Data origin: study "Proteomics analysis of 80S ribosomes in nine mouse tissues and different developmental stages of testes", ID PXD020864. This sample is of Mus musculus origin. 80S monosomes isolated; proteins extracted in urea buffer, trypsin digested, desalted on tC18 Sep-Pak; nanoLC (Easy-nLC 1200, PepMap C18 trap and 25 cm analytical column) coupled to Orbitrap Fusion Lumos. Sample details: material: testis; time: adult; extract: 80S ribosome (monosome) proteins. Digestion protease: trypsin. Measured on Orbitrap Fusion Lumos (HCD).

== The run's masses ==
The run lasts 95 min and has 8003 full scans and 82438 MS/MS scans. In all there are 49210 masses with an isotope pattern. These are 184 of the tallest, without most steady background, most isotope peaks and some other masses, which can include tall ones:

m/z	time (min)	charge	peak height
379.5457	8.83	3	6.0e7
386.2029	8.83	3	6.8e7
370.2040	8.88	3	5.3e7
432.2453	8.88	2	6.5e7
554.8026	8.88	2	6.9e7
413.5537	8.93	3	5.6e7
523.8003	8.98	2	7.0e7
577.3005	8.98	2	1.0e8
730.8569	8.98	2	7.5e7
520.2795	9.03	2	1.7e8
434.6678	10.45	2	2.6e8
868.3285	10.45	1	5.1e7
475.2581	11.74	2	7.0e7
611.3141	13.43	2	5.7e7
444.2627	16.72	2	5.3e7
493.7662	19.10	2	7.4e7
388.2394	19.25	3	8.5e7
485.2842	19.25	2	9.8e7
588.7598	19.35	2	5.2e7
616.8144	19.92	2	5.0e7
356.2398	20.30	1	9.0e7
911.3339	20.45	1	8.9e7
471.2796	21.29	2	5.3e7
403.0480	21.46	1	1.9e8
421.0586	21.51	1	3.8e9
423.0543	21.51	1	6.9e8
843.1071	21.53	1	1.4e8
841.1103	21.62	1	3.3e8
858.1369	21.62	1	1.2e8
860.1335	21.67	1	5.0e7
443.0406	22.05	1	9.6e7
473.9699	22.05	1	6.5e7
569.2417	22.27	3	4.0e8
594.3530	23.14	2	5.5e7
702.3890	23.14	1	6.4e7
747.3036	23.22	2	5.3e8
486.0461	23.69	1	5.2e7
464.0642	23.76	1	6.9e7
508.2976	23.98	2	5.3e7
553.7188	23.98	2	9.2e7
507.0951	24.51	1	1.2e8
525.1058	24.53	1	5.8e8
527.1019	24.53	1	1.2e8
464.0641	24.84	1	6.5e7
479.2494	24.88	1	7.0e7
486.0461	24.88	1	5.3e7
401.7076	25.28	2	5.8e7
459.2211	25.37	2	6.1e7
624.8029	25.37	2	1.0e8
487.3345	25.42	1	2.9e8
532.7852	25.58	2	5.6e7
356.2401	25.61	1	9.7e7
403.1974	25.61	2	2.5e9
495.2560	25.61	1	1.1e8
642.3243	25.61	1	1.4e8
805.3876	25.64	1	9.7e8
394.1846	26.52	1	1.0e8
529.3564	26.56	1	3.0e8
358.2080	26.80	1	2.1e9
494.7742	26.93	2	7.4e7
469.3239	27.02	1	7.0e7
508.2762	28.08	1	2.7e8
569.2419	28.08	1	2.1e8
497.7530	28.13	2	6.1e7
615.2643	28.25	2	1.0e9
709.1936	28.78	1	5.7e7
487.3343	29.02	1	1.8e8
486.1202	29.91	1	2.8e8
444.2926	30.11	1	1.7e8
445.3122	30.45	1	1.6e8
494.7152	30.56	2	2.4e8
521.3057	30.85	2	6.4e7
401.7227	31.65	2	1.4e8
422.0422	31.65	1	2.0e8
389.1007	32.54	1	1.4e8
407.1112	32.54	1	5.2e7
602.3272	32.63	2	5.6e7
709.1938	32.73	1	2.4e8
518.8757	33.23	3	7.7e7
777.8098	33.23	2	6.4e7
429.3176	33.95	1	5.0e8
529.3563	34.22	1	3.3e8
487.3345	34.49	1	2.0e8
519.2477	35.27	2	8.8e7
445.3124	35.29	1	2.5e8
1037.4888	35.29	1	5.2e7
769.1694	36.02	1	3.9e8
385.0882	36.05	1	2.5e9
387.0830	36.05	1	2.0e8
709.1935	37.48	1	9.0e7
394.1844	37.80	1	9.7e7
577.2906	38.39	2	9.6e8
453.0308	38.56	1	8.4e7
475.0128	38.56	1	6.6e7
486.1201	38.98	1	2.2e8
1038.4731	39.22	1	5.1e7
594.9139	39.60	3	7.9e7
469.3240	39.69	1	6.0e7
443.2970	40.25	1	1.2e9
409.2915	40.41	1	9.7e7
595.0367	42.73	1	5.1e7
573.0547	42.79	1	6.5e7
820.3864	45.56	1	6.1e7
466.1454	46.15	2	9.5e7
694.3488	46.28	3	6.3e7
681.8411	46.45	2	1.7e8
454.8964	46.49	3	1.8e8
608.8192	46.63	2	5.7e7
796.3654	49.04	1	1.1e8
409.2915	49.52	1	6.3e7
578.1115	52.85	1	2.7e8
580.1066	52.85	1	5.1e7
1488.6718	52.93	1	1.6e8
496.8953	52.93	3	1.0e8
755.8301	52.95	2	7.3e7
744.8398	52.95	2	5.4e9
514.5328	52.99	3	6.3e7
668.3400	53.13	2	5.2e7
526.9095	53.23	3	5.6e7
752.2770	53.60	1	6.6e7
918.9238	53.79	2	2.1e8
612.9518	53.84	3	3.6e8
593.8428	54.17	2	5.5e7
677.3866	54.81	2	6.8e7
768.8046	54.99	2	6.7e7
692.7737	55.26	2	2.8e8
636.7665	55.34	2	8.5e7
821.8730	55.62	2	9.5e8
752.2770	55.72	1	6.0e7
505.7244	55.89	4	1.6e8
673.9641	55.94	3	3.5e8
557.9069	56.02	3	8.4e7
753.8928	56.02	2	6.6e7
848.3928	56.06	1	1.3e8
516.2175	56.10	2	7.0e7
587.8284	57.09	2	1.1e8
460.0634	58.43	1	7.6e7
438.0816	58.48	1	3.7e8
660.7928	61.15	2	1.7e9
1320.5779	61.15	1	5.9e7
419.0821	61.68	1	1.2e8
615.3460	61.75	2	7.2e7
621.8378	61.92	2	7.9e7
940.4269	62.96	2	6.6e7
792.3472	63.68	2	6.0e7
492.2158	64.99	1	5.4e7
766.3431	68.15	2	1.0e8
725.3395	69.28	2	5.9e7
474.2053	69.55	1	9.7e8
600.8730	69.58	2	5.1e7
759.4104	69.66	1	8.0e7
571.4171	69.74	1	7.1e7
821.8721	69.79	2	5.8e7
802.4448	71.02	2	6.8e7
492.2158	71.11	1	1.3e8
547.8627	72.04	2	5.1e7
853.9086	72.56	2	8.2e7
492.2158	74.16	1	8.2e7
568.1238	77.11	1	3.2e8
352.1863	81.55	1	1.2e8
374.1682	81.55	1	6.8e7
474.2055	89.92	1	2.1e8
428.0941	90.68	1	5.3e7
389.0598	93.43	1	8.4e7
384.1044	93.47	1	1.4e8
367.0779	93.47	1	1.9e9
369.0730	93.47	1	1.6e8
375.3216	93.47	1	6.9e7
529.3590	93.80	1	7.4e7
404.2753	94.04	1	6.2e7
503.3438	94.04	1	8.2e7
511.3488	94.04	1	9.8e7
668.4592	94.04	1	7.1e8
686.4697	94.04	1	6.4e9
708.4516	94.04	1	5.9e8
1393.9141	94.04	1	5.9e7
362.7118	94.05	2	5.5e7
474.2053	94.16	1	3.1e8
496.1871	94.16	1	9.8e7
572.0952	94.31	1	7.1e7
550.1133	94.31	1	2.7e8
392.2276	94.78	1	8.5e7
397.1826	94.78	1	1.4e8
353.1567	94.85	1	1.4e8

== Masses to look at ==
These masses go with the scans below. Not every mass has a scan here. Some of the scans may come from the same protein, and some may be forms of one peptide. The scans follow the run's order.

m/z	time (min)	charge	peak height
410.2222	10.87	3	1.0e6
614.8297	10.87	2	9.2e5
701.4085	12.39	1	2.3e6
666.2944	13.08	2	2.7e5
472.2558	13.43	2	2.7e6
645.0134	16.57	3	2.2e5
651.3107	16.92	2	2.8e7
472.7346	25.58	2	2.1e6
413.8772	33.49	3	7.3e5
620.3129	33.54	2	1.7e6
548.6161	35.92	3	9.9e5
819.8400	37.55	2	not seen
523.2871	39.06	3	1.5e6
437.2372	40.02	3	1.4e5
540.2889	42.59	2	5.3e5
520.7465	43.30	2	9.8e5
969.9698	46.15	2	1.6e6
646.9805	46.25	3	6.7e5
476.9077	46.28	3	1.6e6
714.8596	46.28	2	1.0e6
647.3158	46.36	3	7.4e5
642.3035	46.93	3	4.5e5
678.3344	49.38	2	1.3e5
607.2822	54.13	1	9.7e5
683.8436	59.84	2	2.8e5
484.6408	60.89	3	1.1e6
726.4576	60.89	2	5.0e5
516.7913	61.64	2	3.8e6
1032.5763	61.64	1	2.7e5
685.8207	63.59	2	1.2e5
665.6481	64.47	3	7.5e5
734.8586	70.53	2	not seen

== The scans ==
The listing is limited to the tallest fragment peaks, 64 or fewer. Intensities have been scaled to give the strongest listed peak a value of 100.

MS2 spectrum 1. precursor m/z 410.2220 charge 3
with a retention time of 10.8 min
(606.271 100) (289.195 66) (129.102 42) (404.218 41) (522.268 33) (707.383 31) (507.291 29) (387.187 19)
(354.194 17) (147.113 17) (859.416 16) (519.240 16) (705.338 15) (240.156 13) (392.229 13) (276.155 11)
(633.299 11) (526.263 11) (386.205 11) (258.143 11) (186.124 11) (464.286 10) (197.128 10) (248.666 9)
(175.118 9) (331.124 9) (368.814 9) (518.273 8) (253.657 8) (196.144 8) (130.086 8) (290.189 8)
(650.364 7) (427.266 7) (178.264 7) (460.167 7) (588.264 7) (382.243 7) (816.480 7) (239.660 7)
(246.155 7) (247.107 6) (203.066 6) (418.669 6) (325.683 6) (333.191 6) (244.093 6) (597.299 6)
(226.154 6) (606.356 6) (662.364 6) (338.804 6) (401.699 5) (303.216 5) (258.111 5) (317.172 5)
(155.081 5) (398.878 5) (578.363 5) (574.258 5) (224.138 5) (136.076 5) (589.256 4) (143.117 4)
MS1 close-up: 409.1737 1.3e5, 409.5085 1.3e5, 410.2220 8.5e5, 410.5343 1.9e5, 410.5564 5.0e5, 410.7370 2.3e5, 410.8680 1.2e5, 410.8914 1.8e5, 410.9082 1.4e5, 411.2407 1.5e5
Leading candidate: QLKGPVSDQEK
Conf.: firm
Peak identities: 129.102 = y1-H2O, 130.086 = y1-NH3, 147.113 = y1, 155.081 = GP internal, 186.124 = KG internal, 197.128 = PV internal, 203.066 = SD internal, 224.138 = b2-H2O, 244.093 = DQ internal, 253.657 = b5-H2O^2+, 258.143 = y2-H2O, 276.155 = y2, 331.124 = SDQ internal, 382.243 = KGPV internal, 386.205 = y3-H2O, 387.187 = y3-NH3, 401.699 = y7^2+, 427.266 = b4, 460.167 = SDQE internal, 507.291 = b5-NH3, 519.240 = y4, 588.264 = y5-H2O, 606.271 = y5, 606.356 = b6-NH3, 705.338 = y6, 859.416 = y8

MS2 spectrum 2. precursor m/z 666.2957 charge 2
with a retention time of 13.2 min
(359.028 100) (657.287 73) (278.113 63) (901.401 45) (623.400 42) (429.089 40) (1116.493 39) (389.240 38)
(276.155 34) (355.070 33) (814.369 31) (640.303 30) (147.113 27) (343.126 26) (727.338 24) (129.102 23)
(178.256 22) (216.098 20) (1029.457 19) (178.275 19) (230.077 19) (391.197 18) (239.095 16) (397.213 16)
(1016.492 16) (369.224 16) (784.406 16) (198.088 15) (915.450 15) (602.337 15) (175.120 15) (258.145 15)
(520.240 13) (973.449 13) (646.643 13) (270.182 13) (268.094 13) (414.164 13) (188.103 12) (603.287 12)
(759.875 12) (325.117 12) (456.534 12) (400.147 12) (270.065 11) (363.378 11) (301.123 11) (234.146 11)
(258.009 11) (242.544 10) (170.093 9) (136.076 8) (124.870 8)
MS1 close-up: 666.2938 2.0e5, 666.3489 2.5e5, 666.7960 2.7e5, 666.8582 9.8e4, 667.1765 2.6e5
Leading candidate: QSSGASSSSFSSGR
Conf.: firm
Peak identities: 175.120 = y1, 188.103 = a2, 198.088 = b2-H2O, 216.098 = b2, 343.126 = b4-NH3, 414.164 = b5-NH3, 640.303 = y6, 657.287 = prec-H2O^2+, 727.338 = y7, 814.369 = y8, 901.401 = y9, 1029.457 = y11, 1116.493 = y12

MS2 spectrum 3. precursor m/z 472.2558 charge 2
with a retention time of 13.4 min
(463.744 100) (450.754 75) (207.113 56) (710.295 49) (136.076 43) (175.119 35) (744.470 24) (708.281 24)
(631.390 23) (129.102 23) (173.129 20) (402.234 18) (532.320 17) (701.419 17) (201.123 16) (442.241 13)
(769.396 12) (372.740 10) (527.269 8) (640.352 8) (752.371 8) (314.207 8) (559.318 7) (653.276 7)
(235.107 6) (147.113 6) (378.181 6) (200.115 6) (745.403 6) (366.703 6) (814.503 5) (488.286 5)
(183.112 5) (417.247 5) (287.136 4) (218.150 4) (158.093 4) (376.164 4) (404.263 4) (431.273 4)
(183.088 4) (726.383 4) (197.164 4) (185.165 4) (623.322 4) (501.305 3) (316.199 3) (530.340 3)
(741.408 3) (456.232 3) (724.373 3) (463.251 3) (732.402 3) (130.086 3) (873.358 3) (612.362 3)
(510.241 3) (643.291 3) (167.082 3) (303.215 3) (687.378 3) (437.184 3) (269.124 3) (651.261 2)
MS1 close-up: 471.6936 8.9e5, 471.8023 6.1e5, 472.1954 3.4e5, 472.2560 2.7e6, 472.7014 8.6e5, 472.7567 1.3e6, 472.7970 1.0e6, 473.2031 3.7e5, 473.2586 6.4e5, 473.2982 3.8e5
Leading candidate: [Carbamyl]-RGQAALER
Conf.: fair
Peak identities: 158.093 = y1-NH3, 175.119 = y1, 200.115 = b1, 287.136 = y2-NH3, 417.247 = y3, 456.232 = b4, 463.251 = prec-H2O^2+, 463.744 = prec-NH3^2+, 488.286 = y4, 510.241 = b5-NH3, 527.269 = b5, 559.318 = y5, 612.362 = a6, 623.322 = b6-NH3, 640.352 = b6, 687.378 = y6, 726.383 = y7-H2O, 752.371 = b7-NH3, 769.396 = b7

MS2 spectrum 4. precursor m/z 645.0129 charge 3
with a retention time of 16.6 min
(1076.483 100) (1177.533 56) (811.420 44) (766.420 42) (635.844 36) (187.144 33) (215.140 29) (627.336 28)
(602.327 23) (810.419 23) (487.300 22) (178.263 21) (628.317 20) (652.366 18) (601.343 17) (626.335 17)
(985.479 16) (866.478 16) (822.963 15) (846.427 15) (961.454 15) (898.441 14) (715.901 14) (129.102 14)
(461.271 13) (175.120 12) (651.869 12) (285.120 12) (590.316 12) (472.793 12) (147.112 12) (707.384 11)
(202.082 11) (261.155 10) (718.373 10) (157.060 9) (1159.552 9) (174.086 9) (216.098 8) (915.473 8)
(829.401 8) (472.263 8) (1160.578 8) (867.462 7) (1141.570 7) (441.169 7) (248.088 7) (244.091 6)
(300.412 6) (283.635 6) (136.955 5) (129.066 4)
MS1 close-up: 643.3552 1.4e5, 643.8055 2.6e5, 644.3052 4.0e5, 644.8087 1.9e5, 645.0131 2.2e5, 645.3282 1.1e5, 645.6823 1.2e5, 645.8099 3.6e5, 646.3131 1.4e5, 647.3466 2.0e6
Leading candidate: NSSLTQTGEAPPPKPPRR
Conf.: good
Peak identities: 174.086 = a2, 175.120 = y1, 202.082 = b2, 472.793 = y8^2+, 601.343 = y11^2+, 651.869 = y12^2+, 652.366 = y12^2+ isotope, 707.384 = y13-NH3^2+, 715.901 = y13^2+, 766.420 = y14^2+, 822.963 = y15^2+, 866.478 = y16^2+
Further peaks fit a co-eluting peptide: ITDDQQESLNK, 2+, precursor 645.81. Ions: 147.112 = y1, 215.140 = b2, 261.155 = y2, 461.271 = y4, 590.316 = y5, 718.373 = y6, 846.427 = y7, 961.454 = y8, 1076.483 = y9, 1177.533 = y10

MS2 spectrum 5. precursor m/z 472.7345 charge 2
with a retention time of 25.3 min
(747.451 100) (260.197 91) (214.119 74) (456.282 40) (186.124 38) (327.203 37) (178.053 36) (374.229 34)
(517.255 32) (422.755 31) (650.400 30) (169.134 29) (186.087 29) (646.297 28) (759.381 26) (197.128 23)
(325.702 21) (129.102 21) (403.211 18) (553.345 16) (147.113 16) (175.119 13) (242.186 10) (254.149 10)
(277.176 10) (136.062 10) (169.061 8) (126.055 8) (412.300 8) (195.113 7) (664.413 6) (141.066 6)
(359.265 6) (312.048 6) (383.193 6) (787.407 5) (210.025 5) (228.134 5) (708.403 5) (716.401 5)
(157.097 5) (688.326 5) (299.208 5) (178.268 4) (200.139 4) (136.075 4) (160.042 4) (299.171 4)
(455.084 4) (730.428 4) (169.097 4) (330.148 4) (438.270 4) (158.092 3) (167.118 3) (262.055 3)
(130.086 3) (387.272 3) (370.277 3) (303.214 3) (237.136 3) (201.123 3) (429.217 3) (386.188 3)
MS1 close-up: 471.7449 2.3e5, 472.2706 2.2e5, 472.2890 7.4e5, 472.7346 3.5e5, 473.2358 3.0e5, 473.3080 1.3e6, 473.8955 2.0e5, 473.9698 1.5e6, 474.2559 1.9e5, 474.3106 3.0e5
Leading candidate: ANLENPMR
Conf.: firm
Peak identities: 158.092 = a2, 169.061 = b2-NH3, 175.119 = y1, 186.087 = b2, 299.171 = b3, 386.188 = y3-NH3, 403.211 = y3, 517.255 = y4, 646.297 = y5, 759.381 = y6

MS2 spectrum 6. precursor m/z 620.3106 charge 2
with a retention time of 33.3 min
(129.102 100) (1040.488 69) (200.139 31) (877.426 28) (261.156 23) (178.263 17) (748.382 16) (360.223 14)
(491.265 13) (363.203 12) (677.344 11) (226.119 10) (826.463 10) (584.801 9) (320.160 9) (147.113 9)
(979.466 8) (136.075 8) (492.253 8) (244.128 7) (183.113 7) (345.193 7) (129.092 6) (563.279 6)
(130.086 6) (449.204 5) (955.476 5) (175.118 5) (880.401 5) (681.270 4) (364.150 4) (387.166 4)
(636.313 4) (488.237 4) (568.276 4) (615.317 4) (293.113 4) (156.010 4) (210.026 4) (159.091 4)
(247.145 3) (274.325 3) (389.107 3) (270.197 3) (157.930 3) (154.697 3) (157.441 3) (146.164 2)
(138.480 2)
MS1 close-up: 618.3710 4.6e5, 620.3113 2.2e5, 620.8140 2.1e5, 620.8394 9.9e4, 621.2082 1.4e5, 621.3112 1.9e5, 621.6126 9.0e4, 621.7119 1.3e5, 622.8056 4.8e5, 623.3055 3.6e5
Leading candidate: AKYEAWMVNK
Conf.: firm
Peak identities: 129.102 = y1-H2O, 130.086 = y1-NH3, 136.075 = imm. Y, 147.113 = y1, 159.091 = imm. W, 183.113 = b2-NH3, 200.139 = b2, 244.128 = y2-NH3, 261.156 = y2, 293.113 = YE internal, 345.193 = b3-H2O, 360.223 = y3, 363.203 = b3, 364.150 = YEA internal, 387.166 = EAW internal, 488.237 = AWMV internal, 491.265 = y4, 563.279 = b5, 584.801 = y9^2+, 677.344 = y5, 748.382 = y6, 877.426 = y7, 880.401 = b7, 979.466 = b8, 1040.488 = y8

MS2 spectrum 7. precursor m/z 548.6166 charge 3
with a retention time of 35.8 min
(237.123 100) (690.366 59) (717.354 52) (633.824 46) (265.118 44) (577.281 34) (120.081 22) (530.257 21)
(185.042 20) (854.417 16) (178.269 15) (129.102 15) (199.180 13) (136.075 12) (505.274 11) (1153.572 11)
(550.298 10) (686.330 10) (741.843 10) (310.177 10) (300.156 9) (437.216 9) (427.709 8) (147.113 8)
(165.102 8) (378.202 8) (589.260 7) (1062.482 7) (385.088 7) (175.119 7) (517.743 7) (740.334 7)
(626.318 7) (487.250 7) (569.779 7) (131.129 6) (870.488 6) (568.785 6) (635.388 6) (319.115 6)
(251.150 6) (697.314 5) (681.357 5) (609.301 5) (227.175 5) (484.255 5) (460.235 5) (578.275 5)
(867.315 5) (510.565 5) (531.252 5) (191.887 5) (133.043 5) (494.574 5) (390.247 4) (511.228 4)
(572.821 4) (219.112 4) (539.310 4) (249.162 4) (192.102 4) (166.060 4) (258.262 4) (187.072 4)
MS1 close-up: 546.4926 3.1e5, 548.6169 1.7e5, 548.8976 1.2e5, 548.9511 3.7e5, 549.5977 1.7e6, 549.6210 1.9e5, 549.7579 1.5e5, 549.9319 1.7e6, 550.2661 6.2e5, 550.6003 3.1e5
Leading candidate: TYIIGELHPDDRSK
Conf.: firm
Peak identities: 129.102 = y1-H2O, 136.075 = imm. Y, 147.113 = y1, 187.072 = GE internal, 199.180 = II-CO internal, 227.175 = II internal, 237.123 = a2, 251.150 = LH internal, 265.118 = b2, 300.156 = IGE internal, 378.202 = b3, 390.247 = y3, 427.709 = y7^2+, 437.216 = GELH internal, 484.255 = y8^2+, 505.274 = y4, 577.281 = y10^2+, 633.824 = y11^2+, 681.357 = y12-H2O^2+, 690.366 = y12^2+, 717.354 = y6, 854.417 = y7, 1153.572 = y10

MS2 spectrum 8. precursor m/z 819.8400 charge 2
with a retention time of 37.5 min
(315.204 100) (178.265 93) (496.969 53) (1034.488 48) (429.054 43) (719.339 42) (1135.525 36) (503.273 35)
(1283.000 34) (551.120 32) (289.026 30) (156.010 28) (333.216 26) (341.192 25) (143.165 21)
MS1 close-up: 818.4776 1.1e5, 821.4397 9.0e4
Leading candidate: DSEGDTDSISEGMPAK
Conf.: good
Peak identities: 315.204 = y3, 503.273 = y5, 719.339 = y7, 1034.488 = y10, 1135.525 = y11

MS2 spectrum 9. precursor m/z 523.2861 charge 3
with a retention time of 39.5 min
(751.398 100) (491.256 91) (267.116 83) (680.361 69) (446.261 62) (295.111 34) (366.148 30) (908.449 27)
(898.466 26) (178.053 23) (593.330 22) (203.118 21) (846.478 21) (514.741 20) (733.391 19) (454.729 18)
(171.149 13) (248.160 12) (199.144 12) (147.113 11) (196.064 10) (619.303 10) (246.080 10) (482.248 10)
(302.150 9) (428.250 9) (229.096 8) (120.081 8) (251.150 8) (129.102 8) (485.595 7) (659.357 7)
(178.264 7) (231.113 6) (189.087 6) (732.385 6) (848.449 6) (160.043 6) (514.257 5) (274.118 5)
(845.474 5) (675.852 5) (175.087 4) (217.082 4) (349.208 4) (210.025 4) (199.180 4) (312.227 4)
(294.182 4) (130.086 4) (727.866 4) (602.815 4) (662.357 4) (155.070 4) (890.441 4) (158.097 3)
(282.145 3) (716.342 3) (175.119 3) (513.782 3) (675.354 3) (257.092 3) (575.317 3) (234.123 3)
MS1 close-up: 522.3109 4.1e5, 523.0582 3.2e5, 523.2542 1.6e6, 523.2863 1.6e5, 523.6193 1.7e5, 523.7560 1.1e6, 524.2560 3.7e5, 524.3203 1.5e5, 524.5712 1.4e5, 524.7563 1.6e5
Leading candidate: LHIDQIDSTLKER
Conf.: good
Peak identities: 175.119 = y1, 251.150 = b2, 485.595 = y12^3+, 602.815 = y10^2+, 659.357 = y11^2+, 848.449 = y7
Further peaks fit a co-eluting peptide: M[Oxidation]FASFPTTK, 2+, precursor 523.25. Ions: 147.113 = y1, 248.160 = y2, 295.111 = b2, 349.208 = y3, 366.148 = b3, 446.261 = y4, 593.330 = y5, 680.361 = y6, 751.398 = y7, 898.466 = y8

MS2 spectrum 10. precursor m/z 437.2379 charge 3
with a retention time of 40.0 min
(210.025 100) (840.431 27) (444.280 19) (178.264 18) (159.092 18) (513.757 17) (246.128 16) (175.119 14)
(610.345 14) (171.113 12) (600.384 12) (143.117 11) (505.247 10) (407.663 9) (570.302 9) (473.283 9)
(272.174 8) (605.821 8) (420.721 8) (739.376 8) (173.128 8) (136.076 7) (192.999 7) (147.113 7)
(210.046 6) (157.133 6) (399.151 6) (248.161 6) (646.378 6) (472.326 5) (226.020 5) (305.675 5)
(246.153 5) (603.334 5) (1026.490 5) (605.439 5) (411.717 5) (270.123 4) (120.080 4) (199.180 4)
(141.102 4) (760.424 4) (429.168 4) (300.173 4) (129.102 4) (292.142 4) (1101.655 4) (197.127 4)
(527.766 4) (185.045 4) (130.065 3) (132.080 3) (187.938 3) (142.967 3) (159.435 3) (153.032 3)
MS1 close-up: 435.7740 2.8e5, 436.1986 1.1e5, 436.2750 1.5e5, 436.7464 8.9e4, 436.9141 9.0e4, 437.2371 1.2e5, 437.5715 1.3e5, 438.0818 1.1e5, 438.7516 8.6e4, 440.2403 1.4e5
Leading candidate: VALWTEHGQLR
Conf.: firm
Peak identities: 143.117 = a2, 159.092 = imm. W, 171.113 = b2, 175.119 = y1, 305.675 = y5^2+, 411.717 = y7-H2O^2+, 420.721 = y7^2+, 473.283 = y4, 505.247 = y8-NH3^2+, 513.757 = y8^2+, 570.302 = y9^2+, 605.821 = y10^2+, 610.345 = y5, 739.376 = y6, 840.431 = y7

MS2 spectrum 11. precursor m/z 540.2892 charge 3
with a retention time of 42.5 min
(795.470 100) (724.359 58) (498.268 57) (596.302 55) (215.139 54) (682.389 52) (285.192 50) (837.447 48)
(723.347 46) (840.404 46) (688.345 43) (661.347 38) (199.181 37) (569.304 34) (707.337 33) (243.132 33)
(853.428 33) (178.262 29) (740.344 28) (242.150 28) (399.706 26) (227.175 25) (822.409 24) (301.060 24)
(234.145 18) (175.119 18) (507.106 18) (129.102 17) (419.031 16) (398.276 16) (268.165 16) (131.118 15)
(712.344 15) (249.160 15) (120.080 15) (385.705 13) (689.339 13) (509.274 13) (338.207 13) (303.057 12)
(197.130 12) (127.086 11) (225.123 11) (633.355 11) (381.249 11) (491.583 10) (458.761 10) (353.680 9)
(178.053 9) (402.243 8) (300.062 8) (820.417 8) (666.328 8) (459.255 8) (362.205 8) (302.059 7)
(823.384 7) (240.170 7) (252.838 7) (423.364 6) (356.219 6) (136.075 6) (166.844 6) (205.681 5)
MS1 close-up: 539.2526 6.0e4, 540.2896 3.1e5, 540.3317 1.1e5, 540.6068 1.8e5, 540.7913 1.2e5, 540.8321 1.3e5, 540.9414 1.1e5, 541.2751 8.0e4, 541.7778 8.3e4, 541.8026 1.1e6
Leading candidate: not identified

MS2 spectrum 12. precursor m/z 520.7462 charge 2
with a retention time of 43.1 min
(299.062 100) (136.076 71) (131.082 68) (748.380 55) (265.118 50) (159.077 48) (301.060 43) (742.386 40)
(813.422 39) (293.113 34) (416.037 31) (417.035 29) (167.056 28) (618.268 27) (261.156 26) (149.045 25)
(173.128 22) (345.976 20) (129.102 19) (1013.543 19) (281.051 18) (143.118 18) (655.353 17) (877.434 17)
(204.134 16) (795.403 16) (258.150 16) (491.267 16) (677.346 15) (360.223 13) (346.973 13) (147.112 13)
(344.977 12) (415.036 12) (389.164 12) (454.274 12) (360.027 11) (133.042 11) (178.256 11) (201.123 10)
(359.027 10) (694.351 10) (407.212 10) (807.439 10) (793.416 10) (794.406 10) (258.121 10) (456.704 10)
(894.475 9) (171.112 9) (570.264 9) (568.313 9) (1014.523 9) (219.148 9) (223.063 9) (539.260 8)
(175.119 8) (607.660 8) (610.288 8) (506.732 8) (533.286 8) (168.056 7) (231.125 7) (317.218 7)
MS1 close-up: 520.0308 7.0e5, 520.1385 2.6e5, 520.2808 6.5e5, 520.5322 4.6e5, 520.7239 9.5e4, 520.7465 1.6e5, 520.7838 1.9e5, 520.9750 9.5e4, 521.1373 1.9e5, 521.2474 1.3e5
Compared with scan 6, this peptide measures about 199.13 Da lighter. Shared peaks include scan 6's y1, y2, y3, y4, y5, y6 and y7.
Leading candidate: YEAWMVNK
Conf.: firm
Peak identities: 129.102 = y1-H2O, 136.076 = imm. Y, 147.112 = y1, 261.156 = y2, 265.118 = a2, 293.113 = b2, 360.223 = y3, 389.164 = AWM internal, 491.267 = y4, 677.346 = y5, 748.380 = y6, 877.434 = y7
Further peaks fit a co-eluting peptide: SAVADKHELLSLASSNHLGK, 4+, precursor 520.03. Ions: 159.077 = b2, 204.134 = y2, 317.218 = y3, 655.353 = y6, 742.386 = y7, 813.422 = y8, 1013.543 = y10

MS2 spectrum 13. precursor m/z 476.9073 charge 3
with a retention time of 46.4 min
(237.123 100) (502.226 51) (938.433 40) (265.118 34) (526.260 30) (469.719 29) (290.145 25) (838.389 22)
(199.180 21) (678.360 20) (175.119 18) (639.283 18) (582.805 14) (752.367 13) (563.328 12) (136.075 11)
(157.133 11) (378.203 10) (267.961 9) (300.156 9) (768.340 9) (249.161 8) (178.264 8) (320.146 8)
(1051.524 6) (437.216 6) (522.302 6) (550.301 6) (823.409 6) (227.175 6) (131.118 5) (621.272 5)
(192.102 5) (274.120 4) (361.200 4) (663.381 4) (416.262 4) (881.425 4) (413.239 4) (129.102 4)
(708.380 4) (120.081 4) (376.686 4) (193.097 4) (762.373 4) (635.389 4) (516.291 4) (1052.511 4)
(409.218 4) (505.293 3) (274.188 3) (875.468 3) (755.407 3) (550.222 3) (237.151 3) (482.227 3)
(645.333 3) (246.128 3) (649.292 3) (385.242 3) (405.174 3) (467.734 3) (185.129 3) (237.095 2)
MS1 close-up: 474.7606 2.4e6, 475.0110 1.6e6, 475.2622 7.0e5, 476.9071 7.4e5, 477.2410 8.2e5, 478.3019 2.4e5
Compared with scan 7, the neutral mass is about 215.13 Da lighter. Recurring here: scan 7's b2 and b3. Moved by the same mass, divided by the ion's charge: scan 7's y3 to 175.119 (y1 here), y4 to 290.145 (y2 here), y6 to 502.226 (y4 here), y7 to 639.283 (y5 here), y7^2+ to 320.146 (y5^2+ here).
Leading candidate: TYIIGELHPDDR
Conf.: firm
Peak identities: 136.075 = imm. Y, 175.119 = y1, 199.180 = II-CO internal, 227.175 = II internal, 237.123 = a2, 265.118 = b2, 290.145 = y2, 300.156 = IGE internal, 320.146 = y5^2+, 376.686 = y6^2+, 378.203 = b3, 405.174 = y3, 413.239 = IIGE internal, 437.216 = GELH internal, 469.719 = y8^2+, 502.226 = y4, 526.260 = y9^2+, 582.805 = y10^2+, 621.272 = y5-H2O, 639.283 = y5, 752.367 = y6, 938.433 = y8, 1051.524 = y9

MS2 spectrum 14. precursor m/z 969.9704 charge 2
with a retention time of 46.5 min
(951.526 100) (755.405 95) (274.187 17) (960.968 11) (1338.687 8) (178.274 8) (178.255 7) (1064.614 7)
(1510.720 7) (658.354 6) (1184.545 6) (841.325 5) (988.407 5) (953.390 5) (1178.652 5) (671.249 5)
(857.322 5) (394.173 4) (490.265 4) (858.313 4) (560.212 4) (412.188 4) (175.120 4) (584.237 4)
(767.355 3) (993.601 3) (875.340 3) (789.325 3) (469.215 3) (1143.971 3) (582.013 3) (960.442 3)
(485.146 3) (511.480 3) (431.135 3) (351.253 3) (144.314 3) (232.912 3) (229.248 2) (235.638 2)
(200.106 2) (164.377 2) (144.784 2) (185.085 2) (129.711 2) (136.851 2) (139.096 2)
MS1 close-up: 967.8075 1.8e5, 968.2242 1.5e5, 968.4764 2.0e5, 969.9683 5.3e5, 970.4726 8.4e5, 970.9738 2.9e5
Leading candidate: QATQGDC[Carbamidomethyl]NIPVPPATDVR
Conf.: firm
Peak identities: 175.120 = y1, 200.106 = b2, 274.187 = y2, 412.188 = b4-NH3, 490.265 = y4, 584.237 = b6-NH3, 658.354 = y6, 755.405 = y7, 857.322 = b8-H2O, 858.313 = b8-NH3, 875.340 = b8, 951.526 = y9, 960.968 = prec-H2O^2+, 988.407 = b9, 1064.614 = y10, 1178.652 = y11, 1184.545 = b11, 1338.687 = y12, 1510.720 = y14

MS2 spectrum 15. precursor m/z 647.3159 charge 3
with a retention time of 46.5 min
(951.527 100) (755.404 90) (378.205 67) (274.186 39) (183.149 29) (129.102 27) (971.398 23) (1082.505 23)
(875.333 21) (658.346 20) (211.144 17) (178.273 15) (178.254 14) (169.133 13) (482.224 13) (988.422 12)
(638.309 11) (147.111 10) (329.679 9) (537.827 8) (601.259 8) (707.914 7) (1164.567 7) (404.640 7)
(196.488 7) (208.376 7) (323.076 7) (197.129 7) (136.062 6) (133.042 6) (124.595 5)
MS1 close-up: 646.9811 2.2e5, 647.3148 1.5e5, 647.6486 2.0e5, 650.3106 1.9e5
Leading candidate: QATQGDC[Carbamidomethyl]NIPVPPATDVR picked at isotope +1
Conf.: good
Peak identities: 133.042 = imm. C(cam), 169.133 = PV-CO internal, 183.149 = IP-CO internal, 197.129 = PV internal, 211.144 = IP internal, 274.186 = y2, 329.679 = y6^2+, 378.205 = y7^2+, 482.224 = PPATD internal, 601.259 = b6, 658.346 = y6, 755.404 = y7, 875.333 = b8, 951.527 = y9, 971.398 = b9-NH3, 988.422 = b9

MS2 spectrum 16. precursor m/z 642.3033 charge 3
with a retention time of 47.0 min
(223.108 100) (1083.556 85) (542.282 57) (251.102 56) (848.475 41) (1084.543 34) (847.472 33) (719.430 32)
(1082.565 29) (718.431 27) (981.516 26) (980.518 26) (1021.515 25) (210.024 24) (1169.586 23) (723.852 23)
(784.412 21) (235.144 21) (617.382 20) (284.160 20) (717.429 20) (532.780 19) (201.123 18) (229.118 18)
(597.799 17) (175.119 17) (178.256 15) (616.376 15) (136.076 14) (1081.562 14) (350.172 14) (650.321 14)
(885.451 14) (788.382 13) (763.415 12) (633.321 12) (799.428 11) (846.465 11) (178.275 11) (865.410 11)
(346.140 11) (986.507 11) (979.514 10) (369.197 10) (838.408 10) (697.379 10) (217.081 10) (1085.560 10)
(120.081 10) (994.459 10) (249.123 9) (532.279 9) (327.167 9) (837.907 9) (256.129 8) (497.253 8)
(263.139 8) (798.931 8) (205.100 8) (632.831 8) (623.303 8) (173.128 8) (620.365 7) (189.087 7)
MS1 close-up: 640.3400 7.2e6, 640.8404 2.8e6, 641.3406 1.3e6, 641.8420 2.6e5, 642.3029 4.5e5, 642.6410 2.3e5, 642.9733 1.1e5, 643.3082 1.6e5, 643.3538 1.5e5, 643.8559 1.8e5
Leading candidate: SYVEFSEPTTSSLQHGR
Conf.: firm
Peak identities: 120.081 = imm. F, 136.076 = imm. Y, 173.128 = SL-CO internal, 175.119 = y1, 189.087 = TS internal, 201.123 = SL internal, 217.081 = SE internal, 223.108 = a2, 229.118 = VE internal, 235.144 = YV-CO internal, 251.102 = b2, 263.139 = YV internal, 350.172 = b3, 369.197 = y3, 497.253 = y4, 542.282 = y10^2+, 597.799 = y11-H2O^2+, 650.321 = y12^2+, 697.379 = y6, 723.852 = y13^2+, 784.412 = y7, 788.382 = y14^2+, 837.907 = y15^2+, 838.408 = y15^2+ isotope, 885.451 = y8, 986.507 = y9, 1083.556 = y10

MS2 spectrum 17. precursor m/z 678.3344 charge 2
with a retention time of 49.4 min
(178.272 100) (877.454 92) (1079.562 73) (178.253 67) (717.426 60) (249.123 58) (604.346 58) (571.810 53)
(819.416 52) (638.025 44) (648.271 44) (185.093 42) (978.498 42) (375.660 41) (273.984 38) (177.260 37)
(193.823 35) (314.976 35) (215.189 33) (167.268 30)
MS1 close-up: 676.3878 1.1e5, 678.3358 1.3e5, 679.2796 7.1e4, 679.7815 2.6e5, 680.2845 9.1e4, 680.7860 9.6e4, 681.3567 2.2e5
Leading candidate: EFTTC[Carbamidomethyl]LTTAGVR
Conf.: good
Peak identities: 249.123 = a2, 604.346 = y6, 717.426 = y7, 877.454 = y8, 978.498 = y9, 1079.562 = y10

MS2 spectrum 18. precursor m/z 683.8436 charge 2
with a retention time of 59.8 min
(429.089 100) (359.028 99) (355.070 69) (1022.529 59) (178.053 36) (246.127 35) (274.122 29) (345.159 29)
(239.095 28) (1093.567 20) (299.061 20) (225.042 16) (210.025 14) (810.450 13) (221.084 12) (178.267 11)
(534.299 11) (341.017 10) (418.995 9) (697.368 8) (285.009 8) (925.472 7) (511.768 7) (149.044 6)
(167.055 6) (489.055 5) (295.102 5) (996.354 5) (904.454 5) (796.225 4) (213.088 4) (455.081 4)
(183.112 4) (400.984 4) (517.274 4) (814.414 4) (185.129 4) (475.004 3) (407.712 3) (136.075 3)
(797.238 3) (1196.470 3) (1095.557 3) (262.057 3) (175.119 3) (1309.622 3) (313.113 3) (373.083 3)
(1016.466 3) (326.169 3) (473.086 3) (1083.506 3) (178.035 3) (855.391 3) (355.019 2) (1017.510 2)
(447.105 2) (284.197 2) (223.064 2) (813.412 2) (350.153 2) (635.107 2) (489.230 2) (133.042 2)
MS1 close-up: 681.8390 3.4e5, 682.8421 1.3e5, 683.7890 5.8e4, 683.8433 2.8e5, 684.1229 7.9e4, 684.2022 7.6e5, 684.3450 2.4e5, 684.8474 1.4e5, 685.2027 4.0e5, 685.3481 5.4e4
Leading candidate: C[Carbamidomethyl]LAPDIYPVYR
Conf.: firm
Peak identities: 133.042 = a1, 136.075 = imm. Y, 175.119 = y1, 246.127 = a2, 274.122 = b2, 326.169 = PDI internal, 345.159 = b3, 489.230 = PDIY internal, 511.768 = y8^2+, 517.274 = y4-NH3, 534.299 = y4, 697.368 = y5, 810.450 = y6, 925.472 = y7, 1022.529 = y8, 1093.567 = y9

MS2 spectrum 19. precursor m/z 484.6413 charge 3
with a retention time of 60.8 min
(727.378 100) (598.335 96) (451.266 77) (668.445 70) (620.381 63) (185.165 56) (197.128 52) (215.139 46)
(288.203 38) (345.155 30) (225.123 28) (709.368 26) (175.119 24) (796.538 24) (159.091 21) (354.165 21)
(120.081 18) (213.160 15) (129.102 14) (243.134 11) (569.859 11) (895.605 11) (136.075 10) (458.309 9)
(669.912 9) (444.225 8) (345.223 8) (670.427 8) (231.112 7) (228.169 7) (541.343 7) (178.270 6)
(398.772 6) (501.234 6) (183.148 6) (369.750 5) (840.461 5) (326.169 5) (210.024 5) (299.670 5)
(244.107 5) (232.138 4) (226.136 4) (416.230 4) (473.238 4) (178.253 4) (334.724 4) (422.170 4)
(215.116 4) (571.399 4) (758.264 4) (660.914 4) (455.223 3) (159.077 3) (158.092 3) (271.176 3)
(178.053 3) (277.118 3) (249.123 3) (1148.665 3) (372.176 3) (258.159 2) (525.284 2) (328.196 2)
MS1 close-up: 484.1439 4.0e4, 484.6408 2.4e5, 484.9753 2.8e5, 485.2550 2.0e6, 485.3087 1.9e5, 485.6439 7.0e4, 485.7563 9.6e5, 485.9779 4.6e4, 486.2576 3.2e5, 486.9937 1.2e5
Leading candidate: LVTGWVKPIIIGR
Conf.: firm
Peak identities: 158.092 = y1-NH3, 159.091 = imm. W, 175.119 = y1, 185.165 = a2, 213.160 = b2, 215.116 = y2-NH3, 232.138 = y2, 328.196 = y3-NH3, 334.724 = y6^2+, 345.155 = TGW internal, 345.223 = y3, 398.772 = y7^2+, 444.225 = VTGW internal, 458.309 = y4, 541.343 = y9^2+, 569.859 = y10^2+, 571.399 = y5, 620.381 = y11^2+, 660.914 = y12-H2O^2+, 668.445 = y6, 669.912 = y12^2+, 796.538 = y7, 895.605 = y8
Further peaks fit a co-eluting peptide: ELEFYLR, 2+, precursor 485.26. Ions: 243.134 = b2, 288.203 = y2, 372.176 = b3, 451.266 = y3, 598.335 = y4, 727.378 = y5, 840.461 = y6

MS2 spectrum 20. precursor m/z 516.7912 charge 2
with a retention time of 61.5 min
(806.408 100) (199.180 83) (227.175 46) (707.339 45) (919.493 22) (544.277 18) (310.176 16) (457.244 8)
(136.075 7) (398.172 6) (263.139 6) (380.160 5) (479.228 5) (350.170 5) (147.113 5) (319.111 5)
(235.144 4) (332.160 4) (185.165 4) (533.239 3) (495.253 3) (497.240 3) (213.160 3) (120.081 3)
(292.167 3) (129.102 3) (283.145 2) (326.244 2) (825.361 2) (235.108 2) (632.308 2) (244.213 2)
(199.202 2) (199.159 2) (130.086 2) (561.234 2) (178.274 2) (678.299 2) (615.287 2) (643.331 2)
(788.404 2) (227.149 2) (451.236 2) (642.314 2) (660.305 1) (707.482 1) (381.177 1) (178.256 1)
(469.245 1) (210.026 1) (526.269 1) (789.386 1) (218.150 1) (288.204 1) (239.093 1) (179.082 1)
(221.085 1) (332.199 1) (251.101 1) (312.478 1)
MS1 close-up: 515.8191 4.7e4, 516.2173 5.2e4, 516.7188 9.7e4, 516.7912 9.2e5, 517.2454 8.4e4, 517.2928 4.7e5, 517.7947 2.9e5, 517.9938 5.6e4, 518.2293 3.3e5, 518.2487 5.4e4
Leading candidate: LLVYSFYK
Conf.: firm
Peak identities: 120.081 = imm. F, 129.102 = y1-H2O, 130.086 = y1-NH3, 136.075 = imm. Y, 147.113 = y1, 185.165 = LV-CO internal, 199.180 = a2, 213.160 = LV internal, 227.175 = b2, 235.108 = SF internal, 235.144 = VY-CO internal, 251.101 = YS internal, 263.139 = VY internal, 292.167 = y2-H2O, 310.176 = y2, 326.244 = b3, 332.160 = VYS-H2O internal, 350.170 = VYS internal, 380.160 = YSF-H2O internal, 398.172 = YSF internal, 457.244 = y3, 497.240 = VYSF internal, 526.269 = y4-H2O, 544.277 = y4, 561.234 = YSFY internal, 707.339 = y5, 788.404 = y6-H2O, 789.386 = y6-NH3, 806.408 = y6, 919.493 = y7

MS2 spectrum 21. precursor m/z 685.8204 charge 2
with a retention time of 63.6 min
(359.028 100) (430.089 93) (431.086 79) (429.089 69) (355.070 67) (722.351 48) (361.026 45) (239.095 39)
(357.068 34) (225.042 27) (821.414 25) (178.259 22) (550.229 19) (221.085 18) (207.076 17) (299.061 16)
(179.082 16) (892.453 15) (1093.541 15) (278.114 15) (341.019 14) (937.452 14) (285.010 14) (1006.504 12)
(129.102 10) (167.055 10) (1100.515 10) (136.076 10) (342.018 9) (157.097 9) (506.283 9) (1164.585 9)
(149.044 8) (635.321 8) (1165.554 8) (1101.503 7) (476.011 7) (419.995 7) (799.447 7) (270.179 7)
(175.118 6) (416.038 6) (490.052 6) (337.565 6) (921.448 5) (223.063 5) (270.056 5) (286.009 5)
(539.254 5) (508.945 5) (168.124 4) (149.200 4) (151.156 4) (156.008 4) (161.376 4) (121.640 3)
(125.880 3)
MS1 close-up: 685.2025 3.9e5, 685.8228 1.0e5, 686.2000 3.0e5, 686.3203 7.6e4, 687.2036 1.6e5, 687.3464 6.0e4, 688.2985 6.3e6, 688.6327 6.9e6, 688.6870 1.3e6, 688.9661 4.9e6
Leading candidate: [Carbamyl]-YASNAVSESMIR
Conf.: good
Peak identities: 136.076 = imm. Y, 175.118 = y1, 179.082 = a1, 207.076 = b1, 278.114 = b2, 506.283 = y4, 550.229 = b5, 635.321 = y5, 722.351 = y6, 821.414 = y7, 892.453 = y8, 1006.504 = y9, 1093.541 = y10, 1164.585 = y11

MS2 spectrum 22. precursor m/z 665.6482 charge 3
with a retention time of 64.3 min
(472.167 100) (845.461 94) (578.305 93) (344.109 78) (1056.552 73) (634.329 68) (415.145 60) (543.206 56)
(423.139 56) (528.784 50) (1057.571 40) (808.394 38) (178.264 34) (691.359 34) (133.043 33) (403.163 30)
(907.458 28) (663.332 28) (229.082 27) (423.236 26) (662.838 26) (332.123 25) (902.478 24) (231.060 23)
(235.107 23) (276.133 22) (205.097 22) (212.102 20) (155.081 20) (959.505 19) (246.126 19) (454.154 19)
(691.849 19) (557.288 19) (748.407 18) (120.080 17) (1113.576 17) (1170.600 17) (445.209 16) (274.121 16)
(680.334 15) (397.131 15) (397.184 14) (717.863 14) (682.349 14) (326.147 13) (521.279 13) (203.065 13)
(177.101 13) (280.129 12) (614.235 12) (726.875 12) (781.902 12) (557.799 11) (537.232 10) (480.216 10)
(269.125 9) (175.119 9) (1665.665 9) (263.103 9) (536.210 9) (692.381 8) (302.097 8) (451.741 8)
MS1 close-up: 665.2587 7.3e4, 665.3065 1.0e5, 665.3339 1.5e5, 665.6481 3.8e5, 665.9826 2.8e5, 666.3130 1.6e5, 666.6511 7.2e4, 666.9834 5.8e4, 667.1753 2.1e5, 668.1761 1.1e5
Leading candidate: GGPGGPGGPGGPMGRMGGRGGDR picked at isotope +1
Conf.: tentative
Peak identities: 175.119 = y1, 212.102 = b3, 269.125 = b4, 326.147 = b5, 480.216 = b7, 537.232 = b8

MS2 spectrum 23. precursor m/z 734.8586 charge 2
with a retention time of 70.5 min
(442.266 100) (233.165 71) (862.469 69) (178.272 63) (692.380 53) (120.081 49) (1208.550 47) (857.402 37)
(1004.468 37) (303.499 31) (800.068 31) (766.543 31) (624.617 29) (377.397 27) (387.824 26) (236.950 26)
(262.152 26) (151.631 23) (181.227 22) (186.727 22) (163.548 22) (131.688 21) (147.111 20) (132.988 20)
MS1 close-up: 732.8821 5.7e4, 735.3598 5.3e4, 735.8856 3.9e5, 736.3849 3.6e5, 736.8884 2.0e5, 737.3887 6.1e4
Leading candidate: IFGFFNDGEPPTK
Conf.: good
Peak identities: 120.081 = imm. F, 147.111 = y1, 233.165 = a2, 442.266 = y4, 857.402 = y8, 1004.468 = y9, 1208.550 = y11

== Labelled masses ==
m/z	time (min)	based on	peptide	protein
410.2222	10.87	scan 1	QLKGPVSDQEK	Dbil5
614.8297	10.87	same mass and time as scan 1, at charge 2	QLKGPVSDQEK	Dbil5
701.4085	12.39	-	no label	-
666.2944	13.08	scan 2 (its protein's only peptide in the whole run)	QSSGASSSSFSSGR	D1Pas1 (rests on one peptide)
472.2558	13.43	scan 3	[Carbamyl]-RGQAALER (uncertain)	Rpl13a, if the peptide is right
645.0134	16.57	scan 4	NSSLTQTGEAPPPKPPRR	Ift43
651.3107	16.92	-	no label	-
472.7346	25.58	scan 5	ANLENPMR	Pdhx
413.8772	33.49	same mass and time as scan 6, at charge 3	AKYEAWMVNK	Dbil5
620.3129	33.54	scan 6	AKYEAWMVNK	Dbil5
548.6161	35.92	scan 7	TYIIGELHPDDRSK	Cyb5a
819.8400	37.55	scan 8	DSEGDTDSISEGMPAK	Crybg3
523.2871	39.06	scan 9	LHIDQIDSTLKER	Vcam1
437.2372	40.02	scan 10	VALWTEHGQLR	Crybg3
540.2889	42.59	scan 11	no label	-
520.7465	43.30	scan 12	YEAWMVNK	Dbil5
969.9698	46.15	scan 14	QATQGDC[Carbamidomethyl]NIPVPPATDVR	Dbil5
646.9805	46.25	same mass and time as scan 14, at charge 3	QATQGDC[Carbamidomethyl]NIPVPPATDVR	Dbil5
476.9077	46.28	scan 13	TYIIGELHPDDR	Cyb5a
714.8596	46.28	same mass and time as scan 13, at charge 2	TYIIGELHPDDR	Cyb5a
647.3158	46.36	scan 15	QATQGDC[Carbamidomethyl]NIPVPPATDVR picked at isotope +1	Dbil5
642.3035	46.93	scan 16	SYVEFSEPTTSSLQHGR	Crybg3
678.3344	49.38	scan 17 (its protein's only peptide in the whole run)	EFTTC[Carbamidomethyl]LTTAGVR	Fam114a2 (rests on one peptide)
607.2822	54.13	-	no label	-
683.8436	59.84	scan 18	C[Carbamidomethyl]LAPDIYPVYR	Vcam1
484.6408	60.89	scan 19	LVTGWVKPIIIGR	Idh1
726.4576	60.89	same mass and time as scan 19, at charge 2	LVTGWVKPIIIGR	Idh1
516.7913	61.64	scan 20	LLVYSFYK	Dbil5
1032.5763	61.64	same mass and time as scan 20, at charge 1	LLVYSFYK	Dbil5
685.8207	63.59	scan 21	[Carbamyl]-YASNAVSESMIR	Dnpep
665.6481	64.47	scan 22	GGPGGPGGPGGPMGRMGGRGGDR picked at isotope +1 (uncertain)	Ewsr1, if the peptide is right
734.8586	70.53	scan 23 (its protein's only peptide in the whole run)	IFGFFNDGEPPTK	Fam118b (rests on one peptide)

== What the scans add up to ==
- Scans 1, 6, 12, 14, 15 and 20: 5 peptides of Diazepam-binding inhibitor-like 5 (Dbil5, O09035). These scans cover residues 15-51 and 54-63 of its 87 residues.
- Scans 7 and 13: 2 peptides of Cytochrome b5 (Cyb5a, P56395). These scans cover residues 78-91 of its 134 residues.
- Scans 8, 10 and 16: 3 peptides of Beta-gamma crystallin domain containing 3 (Crybg3, A0A338P6N4). These scans cover residues 1729-1744, 2176-2192 and 2889-2899 of its 2952 residues.
- Scans 9 and 18: 2 peptides of Vascular cell adhesion protein 1 (Vcam1, P29533). These scans cover residues 137-147 and 199-211 of its 739 residues.